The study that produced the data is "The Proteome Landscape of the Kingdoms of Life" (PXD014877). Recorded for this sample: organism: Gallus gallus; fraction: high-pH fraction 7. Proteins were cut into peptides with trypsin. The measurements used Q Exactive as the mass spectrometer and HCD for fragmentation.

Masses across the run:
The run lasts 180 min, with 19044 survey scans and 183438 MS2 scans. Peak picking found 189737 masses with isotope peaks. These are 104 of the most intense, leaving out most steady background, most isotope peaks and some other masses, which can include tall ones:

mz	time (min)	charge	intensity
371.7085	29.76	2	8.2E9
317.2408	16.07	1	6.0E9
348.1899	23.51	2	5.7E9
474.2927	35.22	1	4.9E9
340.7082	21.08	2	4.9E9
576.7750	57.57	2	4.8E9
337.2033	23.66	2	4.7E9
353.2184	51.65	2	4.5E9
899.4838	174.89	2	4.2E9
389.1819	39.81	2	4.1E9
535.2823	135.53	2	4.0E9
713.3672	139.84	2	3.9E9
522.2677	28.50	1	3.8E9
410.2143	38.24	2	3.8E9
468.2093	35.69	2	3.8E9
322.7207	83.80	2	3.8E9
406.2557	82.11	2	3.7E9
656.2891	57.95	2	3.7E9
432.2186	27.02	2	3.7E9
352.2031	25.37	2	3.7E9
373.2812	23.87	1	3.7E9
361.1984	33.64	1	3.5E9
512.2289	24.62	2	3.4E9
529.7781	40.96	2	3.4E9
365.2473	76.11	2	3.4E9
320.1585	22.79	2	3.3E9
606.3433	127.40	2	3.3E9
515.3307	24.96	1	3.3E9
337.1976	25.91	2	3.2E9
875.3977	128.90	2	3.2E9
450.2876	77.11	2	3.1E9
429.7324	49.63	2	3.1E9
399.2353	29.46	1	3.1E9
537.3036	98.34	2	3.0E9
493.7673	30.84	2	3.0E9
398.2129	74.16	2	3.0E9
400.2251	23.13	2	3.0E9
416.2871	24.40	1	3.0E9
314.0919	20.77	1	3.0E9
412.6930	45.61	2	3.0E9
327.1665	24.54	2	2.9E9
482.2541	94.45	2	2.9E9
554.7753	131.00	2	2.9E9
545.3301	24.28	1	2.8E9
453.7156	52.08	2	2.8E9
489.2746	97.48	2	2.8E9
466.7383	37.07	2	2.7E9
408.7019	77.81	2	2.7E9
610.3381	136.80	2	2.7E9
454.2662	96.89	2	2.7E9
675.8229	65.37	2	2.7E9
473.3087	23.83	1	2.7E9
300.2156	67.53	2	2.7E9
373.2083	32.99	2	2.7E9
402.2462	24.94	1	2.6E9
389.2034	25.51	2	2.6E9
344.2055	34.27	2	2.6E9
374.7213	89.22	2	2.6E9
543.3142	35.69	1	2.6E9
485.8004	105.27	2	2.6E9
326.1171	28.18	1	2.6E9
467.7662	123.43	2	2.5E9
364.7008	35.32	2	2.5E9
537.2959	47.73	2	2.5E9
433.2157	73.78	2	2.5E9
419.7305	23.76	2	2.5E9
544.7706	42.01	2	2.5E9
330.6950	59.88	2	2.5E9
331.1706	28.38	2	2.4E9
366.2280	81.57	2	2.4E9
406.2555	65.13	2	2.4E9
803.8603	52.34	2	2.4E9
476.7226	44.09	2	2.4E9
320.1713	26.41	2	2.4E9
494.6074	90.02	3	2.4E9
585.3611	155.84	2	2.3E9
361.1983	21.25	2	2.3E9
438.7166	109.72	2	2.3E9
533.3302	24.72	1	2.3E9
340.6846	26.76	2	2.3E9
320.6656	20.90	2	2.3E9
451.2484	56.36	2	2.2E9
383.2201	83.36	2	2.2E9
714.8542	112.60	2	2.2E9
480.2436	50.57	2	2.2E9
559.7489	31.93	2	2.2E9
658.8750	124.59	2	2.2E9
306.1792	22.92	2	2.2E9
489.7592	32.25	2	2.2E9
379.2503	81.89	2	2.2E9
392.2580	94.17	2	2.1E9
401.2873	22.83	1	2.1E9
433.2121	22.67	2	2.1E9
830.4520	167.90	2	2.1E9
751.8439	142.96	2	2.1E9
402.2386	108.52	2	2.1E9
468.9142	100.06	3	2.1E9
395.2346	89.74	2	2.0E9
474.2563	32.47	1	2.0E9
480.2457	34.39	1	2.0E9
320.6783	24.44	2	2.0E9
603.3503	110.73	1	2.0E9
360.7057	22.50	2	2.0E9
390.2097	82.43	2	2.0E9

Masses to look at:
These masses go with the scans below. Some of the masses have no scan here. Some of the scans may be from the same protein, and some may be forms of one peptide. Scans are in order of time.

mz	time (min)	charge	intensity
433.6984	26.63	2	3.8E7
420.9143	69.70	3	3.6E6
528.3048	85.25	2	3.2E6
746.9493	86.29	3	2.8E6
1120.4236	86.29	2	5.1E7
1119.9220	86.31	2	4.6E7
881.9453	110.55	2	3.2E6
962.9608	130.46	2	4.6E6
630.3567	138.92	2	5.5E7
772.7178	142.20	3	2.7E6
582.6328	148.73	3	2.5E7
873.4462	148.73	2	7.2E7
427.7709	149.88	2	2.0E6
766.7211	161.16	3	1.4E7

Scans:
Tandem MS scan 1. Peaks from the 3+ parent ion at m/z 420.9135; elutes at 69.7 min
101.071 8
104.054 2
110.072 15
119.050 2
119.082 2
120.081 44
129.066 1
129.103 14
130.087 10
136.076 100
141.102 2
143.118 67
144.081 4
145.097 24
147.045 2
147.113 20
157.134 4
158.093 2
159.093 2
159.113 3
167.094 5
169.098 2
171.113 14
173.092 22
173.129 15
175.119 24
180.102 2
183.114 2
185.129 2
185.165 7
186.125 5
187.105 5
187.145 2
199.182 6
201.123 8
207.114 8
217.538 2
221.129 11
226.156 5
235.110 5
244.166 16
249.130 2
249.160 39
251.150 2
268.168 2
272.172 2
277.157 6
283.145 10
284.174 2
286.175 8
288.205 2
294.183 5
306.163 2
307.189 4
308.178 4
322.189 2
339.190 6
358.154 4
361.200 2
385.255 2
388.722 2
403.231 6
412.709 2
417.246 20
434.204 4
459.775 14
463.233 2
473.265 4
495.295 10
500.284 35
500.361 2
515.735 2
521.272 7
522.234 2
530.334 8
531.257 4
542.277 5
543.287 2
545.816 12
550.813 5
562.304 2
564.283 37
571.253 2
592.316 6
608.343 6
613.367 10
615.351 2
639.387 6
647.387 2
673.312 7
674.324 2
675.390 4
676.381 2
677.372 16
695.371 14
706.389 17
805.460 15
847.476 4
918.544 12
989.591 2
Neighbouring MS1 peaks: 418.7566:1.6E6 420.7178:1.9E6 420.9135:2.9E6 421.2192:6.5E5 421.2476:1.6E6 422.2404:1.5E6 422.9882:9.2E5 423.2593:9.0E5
First choice: AVTALVK(cam)NYPK, 90%
Source protein: Importin 9 (IPO9, F1NRZ6)
Ion assignments:
147.113	y1+
244.166	y2+
521.272	y4+
706.389	y5+
805.460	y6+
403.231	y6++
918.544	y7+
459.775	y7++
989.591	y8+
495.295	y8++
545.816	y9++
171.113	b2+
129.103	y1-H2O+
130.087	y1-NH3+
226.156	y2-H2O+
500.284	b9-H2O++
143.118	a2+
268.168	int. TAL-H2O
286.175	int. TAL
463.233	int. K(cam)NY
562.304	int. VK(cam)NY
136.076	Imm-Y

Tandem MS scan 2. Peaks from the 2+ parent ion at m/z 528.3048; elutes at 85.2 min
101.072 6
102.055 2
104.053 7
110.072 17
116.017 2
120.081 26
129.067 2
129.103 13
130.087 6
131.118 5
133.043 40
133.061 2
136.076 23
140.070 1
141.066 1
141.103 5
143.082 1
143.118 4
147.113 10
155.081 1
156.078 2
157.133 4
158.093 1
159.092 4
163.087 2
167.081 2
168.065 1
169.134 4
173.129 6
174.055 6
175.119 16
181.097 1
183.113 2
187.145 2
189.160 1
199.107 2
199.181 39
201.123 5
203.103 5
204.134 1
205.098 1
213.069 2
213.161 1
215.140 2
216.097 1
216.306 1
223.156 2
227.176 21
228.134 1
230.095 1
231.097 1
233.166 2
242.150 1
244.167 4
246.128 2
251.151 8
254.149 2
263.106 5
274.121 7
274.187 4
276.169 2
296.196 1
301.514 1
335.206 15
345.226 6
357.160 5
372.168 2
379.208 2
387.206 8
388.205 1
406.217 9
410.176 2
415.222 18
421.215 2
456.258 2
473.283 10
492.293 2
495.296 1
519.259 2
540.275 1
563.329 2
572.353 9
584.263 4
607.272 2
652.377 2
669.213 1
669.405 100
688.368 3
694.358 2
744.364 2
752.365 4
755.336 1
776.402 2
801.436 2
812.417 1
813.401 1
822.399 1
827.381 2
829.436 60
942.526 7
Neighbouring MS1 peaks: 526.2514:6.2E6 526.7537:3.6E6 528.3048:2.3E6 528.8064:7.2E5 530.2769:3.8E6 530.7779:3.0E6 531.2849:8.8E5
First choice: ILC(cam)PVQAVR, 99%
Source protein: Importin 9 (IPO9, F1NRZ6)
Ion assignments:
175.119	y1+
274.187	y2+
345.226	y3+
473.283	y4+
572.353	y5+
669.405	y6+
335.206	y6++
829.436	y7+
415.222	y7++
942.526	y8+
227.176	b2+
387.206	b3+
158.093	y1-NH3+
456.258	y4-NH3+
652.377	y6-NH3+
812.417	y7-NH3+
694.358	b6-NH3+
199.181	a2+
228.134	int. VQ
246.128	int. LC(cam)-CO
274.121	int. LC(cam)
357.160	int. C(cam)PV
495.296	int. PVQAV
101.072	Imm-Q
133.043	Imm-C(cam)

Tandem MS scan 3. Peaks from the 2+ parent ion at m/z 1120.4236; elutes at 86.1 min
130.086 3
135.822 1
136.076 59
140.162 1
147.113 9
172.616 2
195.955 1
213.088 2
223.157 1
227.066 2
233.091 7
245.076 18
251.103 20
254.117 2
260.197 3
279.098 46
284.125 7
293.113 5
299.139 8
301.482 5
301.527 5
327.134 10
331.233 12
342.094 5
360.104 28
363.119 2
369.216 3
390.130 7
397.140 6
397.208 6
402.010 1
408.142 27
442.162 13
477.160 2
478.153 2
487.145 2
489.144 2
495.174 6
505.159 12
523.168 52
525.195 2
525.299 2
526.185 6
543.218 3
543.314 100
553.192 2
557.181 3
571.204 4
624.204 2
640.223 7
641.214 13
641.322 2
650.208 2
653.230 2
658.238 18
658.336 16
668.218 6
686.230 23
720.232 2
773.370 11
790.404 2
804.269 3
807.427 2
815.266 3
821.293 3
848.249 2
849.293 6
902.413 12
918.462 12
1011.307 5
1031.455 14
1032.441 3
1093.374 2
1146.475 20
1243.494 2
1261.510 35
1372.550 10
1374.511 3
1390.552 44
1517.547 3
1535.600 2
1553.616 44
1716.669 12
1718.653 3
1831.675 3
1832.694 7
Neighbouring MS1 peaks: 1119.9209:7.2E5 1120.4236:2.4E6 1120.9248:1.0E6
First choice: YDEDYYEDDEEDDPDALK picked at isotope +1, 99%
Source protein: Importin 9 (IPO9, F1NRZ6)
Ion assignments:
147.113	y1+
260.197	y2+
331.233	y3+
543.314	y5+
658.336	y6+
773.370	y7+
902.413	y8+
1031.455	y9+
1146.475	y10+
1261.510	y11+
1390.552	y12+
1553.616	y13+
1716.669	y14+
279.098	b2+
408.142	b3+
523.168	b4+
686.230	b5+
849.293	b6+
1093.374	b8+
130.086	y1-NH3+
525.299	y5-H2O+
641.322	y6-NH3+
1243.494	y11-H2O+
1372.550	y12-H2O+
1535.600	y13-H2O+
390.130	b3-H2O+
505.159	b4-H2O+
668.218	b5-H2O+
251.103	a2+
495.174	a4+
658.238	a5+
213.088	int. DP
227.066	int. DE-H2O
245.076	int. DE
284.125	int. PDA
293.113	int. YE
299.139	int. YY-CO
327.134	int. YY
342.094	int. DED-H2O
360.104	int. DED
397.208	int. PDAL
442.162	int. DYY
489.144	int. EDDE
571.204	int. EDYY
136.076	Imm-Y

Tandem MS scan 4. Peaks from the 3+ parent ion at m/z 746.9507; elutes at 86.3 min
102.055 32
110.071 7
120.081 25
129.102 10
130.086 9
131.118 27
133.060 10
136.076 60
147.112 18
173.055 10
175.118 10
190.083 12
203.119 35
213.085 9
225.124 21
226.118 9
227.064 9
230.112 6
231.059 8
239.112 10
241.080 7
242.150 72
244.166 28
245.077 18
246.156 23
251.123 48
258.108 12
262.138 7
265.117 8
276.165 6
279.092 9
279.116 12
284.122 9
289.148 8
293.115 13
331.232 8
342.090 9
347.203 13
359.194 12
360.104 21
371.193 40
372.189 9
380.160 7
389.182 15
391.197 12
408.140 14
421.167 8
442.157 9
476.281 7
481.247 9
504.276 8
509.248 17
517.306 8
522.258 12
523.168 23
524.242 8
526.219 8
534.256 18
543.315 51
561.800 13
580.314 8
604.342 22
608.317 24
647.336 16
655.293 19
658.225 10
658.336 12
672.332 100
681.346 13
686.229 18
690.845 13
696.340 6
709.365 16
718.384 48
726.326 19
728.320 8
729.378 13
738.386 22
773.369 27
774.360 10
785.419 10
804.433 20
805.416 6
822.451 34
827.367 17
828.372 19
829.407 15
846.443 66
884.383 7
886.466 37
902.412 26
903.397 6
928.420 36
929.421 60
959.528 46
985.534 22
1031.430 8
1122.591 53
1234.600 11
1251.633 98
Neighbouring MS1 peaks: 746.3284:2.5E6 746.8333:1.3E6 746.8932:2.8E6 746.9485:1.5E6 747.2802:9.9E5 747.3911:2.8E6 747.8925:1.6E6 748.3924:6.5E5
First choice: YDEDYYEDDEEDDPDALK, 90%
Source protein: Importin 9 (IPO9, F1NRZ6)
Ion assignments:
147.112	y1+
331.232	y3+
543.315	y5+
658.336	y6+
773.369	y7+
902.412	y8+
279.092	b2+
408.140	b3+
523.168	b4+
686.229	b5+
129.102	y1-H2O+
130.086	y1-NH3+
102.055	Imm-E
136.076	Imm-Y

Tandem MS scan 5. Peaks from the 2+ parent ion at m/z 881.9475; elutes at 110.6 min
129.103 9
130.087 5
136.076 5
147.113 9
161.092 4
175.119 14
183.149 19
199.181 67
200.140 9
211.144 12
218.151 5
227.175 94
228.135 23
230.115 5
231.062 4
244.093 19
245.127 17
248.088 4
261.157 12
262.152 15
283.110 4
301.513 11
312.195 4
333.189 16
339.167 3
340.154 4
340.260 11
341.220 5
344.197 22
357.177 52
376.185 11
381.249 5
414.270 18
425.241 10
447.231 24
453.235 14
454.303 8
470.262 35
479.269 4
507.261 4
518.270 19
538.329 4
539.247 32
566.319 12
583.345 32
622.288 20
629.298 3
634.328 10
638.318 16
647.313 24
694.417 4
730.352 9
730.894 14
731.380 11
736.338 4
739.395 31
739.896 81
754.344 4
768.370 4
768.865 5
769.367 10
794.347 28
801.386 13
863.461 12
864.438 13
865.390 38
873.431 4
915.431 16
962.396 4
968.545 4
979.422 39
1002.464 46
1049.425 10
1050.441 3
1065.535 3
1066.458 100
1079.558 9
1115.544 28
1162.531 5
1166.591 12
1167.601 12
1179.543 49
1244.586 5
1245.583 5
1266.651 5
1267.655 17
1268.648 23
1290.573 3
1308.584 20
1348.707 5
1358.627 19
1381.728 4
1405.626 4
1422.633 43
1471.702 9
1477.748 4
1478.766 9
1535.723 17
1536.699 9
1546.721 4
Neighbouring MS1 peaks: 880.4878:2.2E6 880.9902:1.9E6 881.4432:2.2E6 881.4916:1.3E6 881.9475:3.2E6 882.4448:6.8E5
First choice: LIINELSNAM(ox)EANASR picked at isotope +1, 99%
Source protein: Importin 9 (IPO9, F1NRZ6)
Ion assignments:
175.119	y1+
262.152	y2+
333.189	y3+
447.231	y4+
518.270	y5+
647.313	y6+
794.347	y7+
865.390	y8+
979.422	y9+
1066.458	y10+
1179.543	y11+
1308.584	y12+
1422.633	y13+
1535.723	y14+
227.175	b2+
340.260	b3+
454.303	b4+
583.345	b5+
968.545	b9+
245.127	y2-NH3+
629.298	y6-H2O+
730.352	y7-CH4SO+
801.386	y8-CH4SO+
915.431	y9-CH4SO+
962.396	y9-NH3+
1002.464	y10-CH4SO+
1049.425	y10-NH3+
1115.544	y11-CH4SO+
1244.586	y12-CH4SO+
1290.573	y12-H2O+
1358.627	y13-CH4SO+
566.319	b5-NH3+
199.181	a2+
200.140	int. IN-CO
228.135	int. IN
244.093	int. NE
339.167	int. INE-H2O
341.220	int. IIN
357.177	int. INE
470.262	int. IINE
1245.583	y12-CH4SO+ isotope

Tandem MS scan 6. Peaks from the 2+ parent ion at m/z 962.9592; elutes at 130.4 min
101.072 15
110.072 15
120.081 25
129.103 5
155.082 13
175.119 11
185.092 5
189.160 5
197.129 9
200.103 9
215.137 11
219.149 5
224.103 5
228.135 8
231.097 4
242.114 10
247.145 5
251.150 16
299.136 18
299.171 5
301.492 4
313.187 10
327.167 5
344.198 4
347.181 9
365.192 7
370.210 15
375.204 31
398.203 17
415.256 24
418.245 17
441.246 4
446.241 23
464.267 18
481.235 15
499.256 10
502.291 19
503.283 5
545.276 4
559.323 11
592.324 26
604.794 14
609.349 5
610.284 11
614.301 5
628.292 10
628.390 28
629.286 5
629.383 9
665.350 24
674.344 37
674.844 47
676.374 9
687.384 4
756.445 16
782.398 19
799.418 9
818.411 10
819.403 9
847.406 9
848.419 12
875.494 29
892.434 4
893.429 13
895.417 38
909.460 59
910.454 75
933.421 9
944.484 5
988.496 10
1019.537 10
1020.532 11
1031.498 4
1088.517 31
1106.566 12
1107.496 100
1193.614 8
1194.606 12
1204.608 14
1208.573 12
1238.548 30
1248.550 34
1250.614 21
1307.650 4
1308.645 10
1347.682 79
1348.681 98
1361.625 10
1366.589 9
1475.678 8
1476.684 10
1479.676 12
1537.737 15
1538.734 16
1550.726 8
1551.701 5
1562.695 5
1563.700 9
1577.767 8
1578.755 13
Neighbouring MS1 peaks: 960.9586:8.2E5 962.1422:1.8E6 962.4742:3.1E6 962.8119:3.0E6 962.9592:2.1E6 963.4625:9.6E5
First choice: FVQALQMPDGPTSDSGFK, 90%
Source protein: Importin 9 (IPO9, F1NRZ6)
Ion assignments:
895.417	y9+
1107.496	y11+
1238.548	y12+
1366.589	y13+
1479.676	y14+
1550.726	y15+
247.145	b2+
375.204	b3+
446.241	b4+
559.323	b5+
687.384	b6+
129.103	y1-H2O+
219.149	a2+
418.245	a4+
101.072	Imm-Q
120.081	Imm-F

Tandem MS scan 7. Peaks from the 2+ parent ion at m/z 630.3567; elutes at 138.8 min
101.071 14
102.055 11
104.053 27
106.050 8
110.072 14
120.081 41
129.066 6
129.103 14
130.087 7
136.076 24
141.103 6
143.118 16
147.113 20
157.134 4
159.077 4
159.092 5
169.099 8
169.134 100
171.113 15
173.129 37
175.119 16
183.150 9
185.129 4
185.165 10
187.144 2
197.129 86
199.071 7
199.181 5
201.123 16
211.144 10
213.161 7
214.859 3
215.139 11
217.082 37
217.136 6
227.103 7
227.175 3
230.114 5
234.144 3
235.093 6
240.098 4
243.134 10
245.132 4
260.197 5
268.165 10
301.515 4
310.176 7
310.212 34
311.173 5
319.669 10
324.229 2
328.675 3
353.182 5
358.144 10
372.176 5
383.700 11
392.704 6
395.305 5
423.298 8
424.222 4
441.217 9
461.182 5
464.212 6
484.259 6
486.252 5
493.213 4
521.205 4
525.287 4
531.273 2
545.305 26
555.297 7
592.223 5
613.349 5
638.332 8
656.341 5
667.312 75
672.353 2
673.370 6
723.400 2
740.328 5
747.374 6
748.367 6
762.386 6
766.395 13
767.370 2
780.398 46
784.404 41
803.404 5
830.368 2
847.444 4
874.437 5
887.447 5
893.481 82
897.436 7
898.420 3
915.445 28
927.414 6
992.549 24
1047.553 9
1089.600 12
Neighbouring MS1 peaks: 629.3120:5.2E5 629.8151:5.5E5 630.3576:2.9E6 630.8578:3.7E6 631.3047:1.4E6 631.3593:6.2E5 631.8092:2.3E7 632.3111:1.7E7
First choice: VAPVILPEMYK, 99%
Source protein: Importin 9 (IPO9, F1NRZ6)
Ion assignments:
147.113	y1+
310.176	y2+
441.217	y3+
667.312	y5+
780.398	y6+
893.481	y7+
992.549	y8+
1089.600	y9+
545.305	y9++
171.113	b2+
268.165	b3+
129.103	y1-H2O+
130.087	y1-NH3+
762.386	y6-H2O+
143.118	a2+
310.212	int. PVI
324.229	int. ILP
358.144	int. PEM
423.298	int. PVIL
521.205	int. PEMY
102.055	Imm-E
104.053	Imm-M
136.076	Imm-Y

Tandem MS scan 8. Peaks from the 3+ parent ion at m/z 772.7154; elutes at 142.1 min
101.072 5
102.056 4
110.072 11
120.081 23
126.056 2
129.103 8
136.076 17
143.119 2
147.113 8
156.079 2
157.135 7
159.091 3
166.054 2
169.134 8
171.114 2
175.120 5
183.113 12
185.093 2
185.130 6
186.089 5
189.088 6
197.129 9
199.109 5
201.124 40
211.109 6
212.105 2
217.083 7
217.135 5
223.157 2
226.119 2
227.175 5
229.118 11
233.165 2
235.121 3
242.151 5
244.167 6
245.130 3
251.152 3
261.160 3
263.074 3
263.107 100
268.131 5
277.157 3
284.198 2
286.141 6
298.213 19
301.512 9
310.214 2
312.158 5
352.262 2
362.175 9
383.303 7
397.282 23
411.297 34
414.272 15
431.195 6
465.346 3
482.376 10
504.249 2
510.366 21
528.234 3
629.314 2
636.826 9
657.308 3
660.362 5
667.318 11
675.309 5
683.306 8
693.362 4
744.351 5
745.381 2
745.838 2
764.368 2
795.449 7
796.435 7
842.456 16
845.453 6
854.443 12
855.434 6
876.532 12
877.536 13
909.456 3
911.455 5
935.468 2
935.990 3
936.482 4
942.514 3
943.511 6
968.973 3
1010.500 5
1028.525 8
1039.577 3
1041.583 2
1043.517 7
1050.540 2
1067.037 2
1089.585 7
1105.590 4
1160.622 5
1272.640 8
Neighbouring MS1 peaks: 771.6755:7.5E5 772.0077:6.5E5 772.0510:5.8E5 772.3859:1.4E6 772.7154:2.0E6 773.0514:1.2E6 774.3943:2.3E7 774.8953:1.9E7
First choice: unassigned

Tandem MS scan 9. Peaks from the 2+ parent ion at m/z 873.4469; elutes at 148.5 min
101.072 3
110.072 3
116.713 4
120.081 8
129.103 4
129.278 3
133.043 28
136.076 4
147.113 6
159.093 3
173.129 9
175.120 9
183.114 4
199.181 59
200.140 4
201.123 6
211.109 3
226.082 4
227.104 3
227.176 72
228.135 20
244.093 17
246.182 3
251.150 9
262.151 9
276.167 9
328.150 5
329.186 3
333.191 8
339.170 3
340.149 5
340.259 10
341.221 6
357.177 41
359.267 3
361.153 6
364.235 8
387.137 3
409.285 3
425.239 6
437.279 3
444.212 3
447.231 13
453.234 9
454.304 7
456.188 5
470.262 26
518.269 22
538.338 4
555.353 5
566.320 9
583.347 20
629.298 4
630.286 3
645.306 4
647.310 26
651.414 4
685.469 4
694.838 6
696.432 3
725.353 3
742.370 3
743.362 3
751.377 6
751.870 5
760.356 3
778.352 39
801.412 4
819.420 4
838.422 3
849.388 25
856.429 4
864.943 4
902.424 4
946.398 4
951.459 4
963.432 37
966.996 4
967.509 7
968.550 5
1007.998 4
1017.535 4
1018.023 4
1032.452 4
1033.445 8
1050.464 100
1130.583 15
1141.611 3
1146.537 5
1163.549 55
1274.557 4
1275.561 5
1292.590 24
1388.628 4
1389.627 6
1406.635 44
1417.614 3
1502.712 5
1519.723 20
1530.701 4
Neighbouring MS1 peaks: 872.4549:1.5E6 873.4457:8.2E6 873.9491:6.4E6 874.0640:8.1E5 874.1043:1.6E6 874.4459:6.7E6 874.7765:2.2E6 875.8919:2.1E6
First choice: LIINELSNAMEANASR, 99%
Source protein: Importin 9 (IPO9, F1NRZ6)
Ion assignments:
175.120	y1+
262.151	y2+
333.191	y3+
447.231	y4+
518.269	y5+
647.310	y6+
778.352	y7+
849.388	y8+
963.432	y9+
1050.464	y10+
1163.549	y11+
1292.590	y12+
1406.635	y13+
1519.723	y14+
760.356	y14++
227.176	b2+
340.259	b3+
454.304	b4+
583.347	b5+
696.432	b6+
968.550	b9+
629.298	y6-H2O+
630.286	y6-NH3+
946.398	y9-NH3+
1032.452	y10-H2O+
1033.445	y10-NH3+
1275.561	y12-NH3+
1388.628	y13-H2O+
437.279	b4-NH3+
566.320	b5-NH3+
199.181	a2+
555.353	a5+
173.129	int. LS-CO
183.114	int. LS-H2O
200.140	int. IN-CO
201.123	int. LS
226.082	int. NE-H2O
228.135	int. IN
244.093	int. NE
341.221	int. IIN
357.177	int. INE
444.212	int. NELS
470.262	int. IINE
1389.627	y13-H2O+ isotope

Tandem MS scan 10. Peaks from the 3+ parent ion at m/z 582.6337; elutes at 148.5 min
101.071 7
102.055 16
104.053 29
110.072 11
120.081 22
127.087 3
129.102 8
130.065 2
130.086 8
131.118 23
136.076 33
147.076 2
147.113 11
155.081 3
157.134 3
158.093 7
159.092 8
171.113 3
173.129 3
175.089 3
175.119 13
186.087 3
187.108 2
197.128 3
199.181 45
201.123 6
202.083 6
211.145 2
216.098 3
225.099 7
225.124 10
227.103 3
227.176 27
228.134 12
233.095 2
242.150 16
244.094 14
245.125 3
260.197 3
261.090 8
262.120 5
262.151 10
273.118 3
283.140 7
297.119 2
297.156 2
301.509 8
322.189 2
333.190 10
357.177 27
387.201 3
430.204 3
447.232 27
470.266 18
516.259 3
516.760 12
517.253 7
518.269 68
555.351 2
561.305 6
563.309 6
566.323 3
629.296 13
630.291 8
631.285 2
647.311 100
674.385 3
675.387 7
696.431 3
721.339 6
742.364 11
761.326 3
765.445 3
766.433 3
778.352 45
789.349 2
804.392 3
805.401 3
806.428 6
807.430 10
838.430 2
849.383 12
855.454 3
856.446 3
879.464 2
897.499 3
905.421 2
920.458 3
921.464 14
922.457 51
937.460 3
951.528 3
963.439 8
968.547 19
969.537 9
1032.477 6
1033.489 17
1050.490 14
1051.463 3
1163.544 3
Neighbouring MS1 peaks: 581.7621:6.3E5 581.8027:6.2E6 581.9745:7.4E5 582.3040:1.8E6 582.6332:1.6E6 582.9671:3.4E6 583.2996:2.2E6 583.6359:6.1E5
The same neutral mass as scan 9, in a different charge state and at about the same time. Shared peaks include that scan's y3+, y4+, y5+, y6+, y7+, y8+, y9+ and y11+.
First choice: LIINELSNAMEANASR, 99%
Source protein: Importin 9 (IPO9, F1NRZ6)
Ion assignments:
175.119	y1+
262.151	y2+
333.190	y3+
447.232	y4+
518.269	y5+
647.311	y6+
778.352	y7+
849.383	y8+
963.439	y9+
1163.544	y11+
227.176	b2+
696.431	b6+
897.499	b8+
968.547	b9+
158.093	y1-NH3+
245.125	y2-NH3+
430.204	y4-NH3+
629.296	y6-H2O+
630.291	y6-NH3+
761.326	y7-NH3+
566.323	b5-NH3+
765.445	b7-H2O+
766.433	b7-NH3+
199.181	a2+
173.129	int. LS-CO
186.087	int. NA
201.123	int. LS
202.083	int. SN
216.098	int. NE-CO
228.134	int. IN
233.095	int. ME-CO
244.094	int. NE
261.090	int. ME
273.118	int. SNA
357.177	int. INE
102.055	Imm-E
104.053	Imm-M

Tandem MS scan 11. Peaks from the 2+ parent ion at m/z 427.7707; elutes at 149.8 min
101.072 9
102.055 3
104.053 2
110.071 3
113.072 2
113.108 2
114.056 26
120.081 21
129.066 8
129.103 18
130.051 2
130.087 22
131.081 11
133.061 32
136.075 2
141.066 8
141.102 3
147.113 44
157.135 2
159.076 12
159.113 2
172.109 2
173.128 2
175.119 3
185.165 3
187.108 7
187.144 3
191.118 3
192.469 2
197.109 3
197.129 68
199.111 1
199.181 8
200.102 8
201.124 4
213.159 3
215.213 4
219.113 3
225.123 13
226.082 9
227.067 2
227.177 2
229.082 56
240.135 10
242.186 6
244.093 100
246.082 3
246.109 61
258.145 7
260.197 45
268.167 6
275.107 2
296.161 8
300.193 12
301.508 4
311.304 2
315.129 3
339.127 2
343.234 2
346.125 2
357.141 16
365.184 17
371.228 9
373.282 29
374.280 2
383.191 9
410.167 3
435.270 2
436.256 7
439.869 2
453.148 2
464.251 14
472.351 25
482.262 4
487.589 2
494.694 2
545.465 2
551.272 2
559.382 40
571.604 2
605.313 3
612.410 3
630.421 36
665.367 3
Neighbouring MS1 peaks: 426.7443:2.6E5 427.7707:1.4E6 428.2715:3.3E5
First choice: (pyro)-QLASVILK, 99%
Source protein: Importin 9 (IPO9, F1NRZ6)
Ion assignments:
147.113	y1+
260.197	y2+
373.282	y3+
472.351	y4+
559.382	y5+
630.421	y6+
225.123	b2+
296.161	b3+
383.191	b4+
482.262	b5+
129.103	y1-H2O+
130.087	y1-NH3+
242.186	y2-H2O+
612.410	y6-H2O+
365.184	b4-H2O+
464.251	b5-H2O+
197.129	a2+
268.167	a3+
131.081	int. AS-CO
141.066	int. AS-H2O
159.076	int. AS
159.113	int. SV-CO
185.165	int. VI-CO
187.108	int. SV
199.181	int. IL-CO
213.159	int. VI
227.177	int. IL
240.135	int. ASV-H2O
258.145	int. ASV
300.193	int. SVI
371.228	int. LASV
101.072	Imm-Q

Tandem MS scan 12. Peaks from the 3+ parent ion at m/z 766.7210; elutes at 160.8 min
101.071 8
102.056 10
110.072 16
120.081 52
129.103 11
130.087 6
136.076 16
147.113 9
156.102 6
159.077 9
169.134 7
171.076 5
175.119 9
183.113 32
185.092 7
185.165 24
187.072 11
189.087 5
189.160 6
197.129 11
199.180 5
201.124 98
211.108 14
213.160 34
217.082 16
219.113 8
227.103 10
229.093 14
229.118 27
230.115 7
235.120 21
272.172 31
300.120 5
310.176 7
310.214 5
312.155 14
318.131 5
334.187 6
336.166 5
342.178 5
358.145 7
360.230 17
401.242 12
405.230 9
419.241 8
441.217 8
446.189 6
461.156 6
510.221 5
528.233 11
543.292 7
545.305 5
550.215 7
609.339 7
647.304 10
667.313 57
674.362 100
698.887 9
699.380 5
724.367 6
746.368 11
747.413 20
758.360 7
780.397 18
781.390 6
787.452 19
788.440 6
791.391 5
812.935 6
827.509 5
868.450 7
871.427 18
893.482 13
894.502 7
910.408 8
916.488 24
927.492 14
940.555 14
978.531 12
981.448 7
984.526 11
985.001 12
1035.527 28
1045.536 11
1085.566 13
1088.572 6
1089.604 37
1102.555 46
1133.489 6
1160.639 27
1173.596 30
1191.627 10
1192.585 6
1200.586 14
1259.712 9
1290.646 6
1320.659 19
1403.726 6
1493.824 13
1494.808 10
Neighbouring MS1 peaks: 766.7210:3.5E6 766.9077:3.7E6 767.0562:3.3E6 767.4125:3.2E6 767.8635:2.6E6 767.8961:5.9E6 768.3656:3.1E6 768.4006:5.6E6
Against scan 7, the neutral mass is about 1038.44 Da heavier. Shared peaks include scan 7's y1+, y2+, y3+, y5+, y6+, y7+, y9+ and y9++.
First choice: EVTDTQMPHVAPVILPEMYK, 99%
Source protein: Importin 9 (IPO9, F1NRZ6)
Ion assignments:
147.113	y1+
310.176	y2+
441.217	y3+
667.313	y5+
780.397	y6+
893.482	y7+
1089.604	y9+
545.305	y9++
1160.639	y10+
1259.712	y11+
698.887	y12++
1493.824	y13+
747.413	y13++
812.935	y14++
927.492	y16++
985.001	y17++
1035.527	y18++
229.118	b2+
129.103	y1-H2O+
130.087	y1-NH3+
868.450	y15-NH3++
211.108	b2-H2O+
312.155	b3-H2O+
528.233	b5-H2O+
102.056	a1+
201.124	a2+
300.120	int. TDT-H2O
310.214	int. PVI
318.131	int. TDT
334.187	int. PHV
358.145	int. PEM
446.189	int. TDTQ
101.071	Imm-Q
110.072	Imm-H
136.076	Imm-Y
Probable second peptide in the scan: VLFAGEEIPASPFR (2+), giving y1+ 175.119, b2+ 213.160, b3+ 360.230, y3+ 419.241, y6+ 674.362, b7+ 746.368, y7+ 787.452, y8+ 916.488, y9+ 1045.536, y10+ 1102.555, y11+ 1173.596, y12+ 1320.659

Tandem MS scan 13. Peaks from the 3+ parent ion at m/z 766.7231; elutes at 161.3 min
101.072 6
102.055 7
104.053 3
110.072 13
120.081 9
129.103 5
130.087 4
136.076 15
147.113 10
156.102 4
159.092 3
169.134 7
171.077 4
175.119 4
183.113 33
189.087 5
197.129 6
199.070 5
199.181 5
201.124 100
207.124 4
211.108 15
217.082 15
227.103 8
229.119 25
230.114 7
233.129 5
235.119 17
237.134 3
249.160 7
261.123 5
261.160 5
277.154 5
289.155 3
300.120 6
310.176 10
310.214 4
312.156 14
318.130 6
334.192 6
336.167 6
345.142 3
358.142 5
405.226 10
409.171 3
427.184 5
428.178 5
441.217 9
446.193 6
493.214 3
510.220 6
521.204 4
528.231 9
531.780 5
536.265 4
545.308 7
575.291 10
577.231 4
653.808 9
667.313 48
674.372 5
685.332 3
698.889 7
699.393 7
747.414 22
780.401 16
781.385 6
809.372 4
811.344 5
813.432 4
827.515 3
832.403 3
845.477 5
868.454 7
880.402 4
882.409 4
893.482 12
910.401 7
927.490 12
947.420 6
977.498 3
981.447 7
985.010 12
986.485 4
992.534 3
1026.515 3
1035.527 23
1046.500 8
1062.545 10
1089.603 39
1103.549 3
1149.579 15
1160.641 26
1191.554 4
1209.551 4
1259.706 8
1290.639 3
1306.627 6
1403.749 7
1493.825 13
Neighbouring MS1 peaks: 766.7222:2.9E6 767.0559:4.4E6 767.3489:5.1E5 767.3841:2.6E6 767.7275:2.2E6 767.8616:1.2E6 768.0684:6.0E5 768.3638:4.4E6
The same precursor as scan 12. Recurring here: scan 12's y10+, y11+, y12++, y13+, y13++, y16++, y17++ and y18++.
First choice: EVTDTQMPHVAPVILPEMYK, 99%
Source protein: Importin 9 (IPO9, F1NRZ6)
Ion assignments:
147.113	y1+
310.176	y2+
441.217	y3+
667.313	y5+
780.401	y6+
893.482	y7+
1089.603	y9+
545.308	y9++
1160.641	y10+
1259.706	y11+
698.889	y12++
1493.825	y13+
747.414	y13++
927.490	y16++
985.010	y17++
1035.527	y18++
229.119	b2+
1209.551	b11+
1306.627	b12+
653.808	b12++
129.103	y1-H2O+
130.087	y1-NH3+
868.454	y15-NH3++
1026.515	y18-H2O++
211.108	b2-H2O+
312.156	b3-H2O+
427.184	b4-H2O+
528.231	b5-H2O+
1191.554	b11-H2O+
986.485	b18-NH3++
102.055	a1+
201.124	a2+
1149.579	p++
169.134	int. PV-CO
189.087	int. TD-CO
197.129	int. PV
199.070	int. TD-H2O
207.124	int. PH-CO
217.082	int. TD
227.103	int. PE
230.114	int. TQ
235.119	int. PH
237.134	int. HV
300.120	int. TDT-H2O
310.214	int. PVI
318.130	int. TDT
345.142	int. DTQ
358.142	int. PEM
405.226	int. PHVA
446.193	int. TDTQ
521.204	int. PEMY
101.072	Imm-Q
104.053	Imm-M
110.072	Imm-H
136.076	Imm-Y
699.393	y12++ isotope

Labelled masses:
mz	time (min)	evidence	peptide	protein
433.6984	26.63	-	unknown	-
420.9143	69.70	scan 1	AVTALVK(cam)NYPK	IPO9
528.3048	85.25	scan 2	ILC(cam)PVQAVR	IPO9
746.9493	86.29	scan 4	YDEDYYEDDEEDDPDALK	IPO9
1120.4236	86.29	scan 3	YDEDYYEDDEEDDPDALK picked at isotope +1	IPO9
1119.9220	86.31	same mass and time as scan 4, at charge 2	YDEDYYEDDEEDDPDALK	IPO9
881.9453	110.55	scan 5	LIINELSNAM(ox)EANASR picked at isotope +1	IPO9
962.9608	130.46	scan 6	FVQALQMPDGPTSDSGFK	IPO9
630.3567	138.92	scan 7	VAPVILPEMYK	IPO9
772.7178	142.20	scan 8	unknown	-
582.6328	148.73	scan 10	LIINELSNAMEANASR	IPO9
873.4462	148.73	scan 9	LIINELSNAMEANASR	IPO9
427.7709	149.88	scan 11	(pyro)-QLASVILK	IPO9
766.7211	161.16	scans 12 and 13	EVTDTQMPHVAPVILPEMYK	IPO9

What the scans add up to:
- Scans 1, 2, 3, 4, 5, 6, 7, 9, 10, 11, 12 and 13: 8 peptides of Importin 9 (IPO9, F1NRZ6). These scans cover residues 33-41, 76-83, 177-196, 249-266, 272-282, 921-936 and 978-995 of its 1040 residues.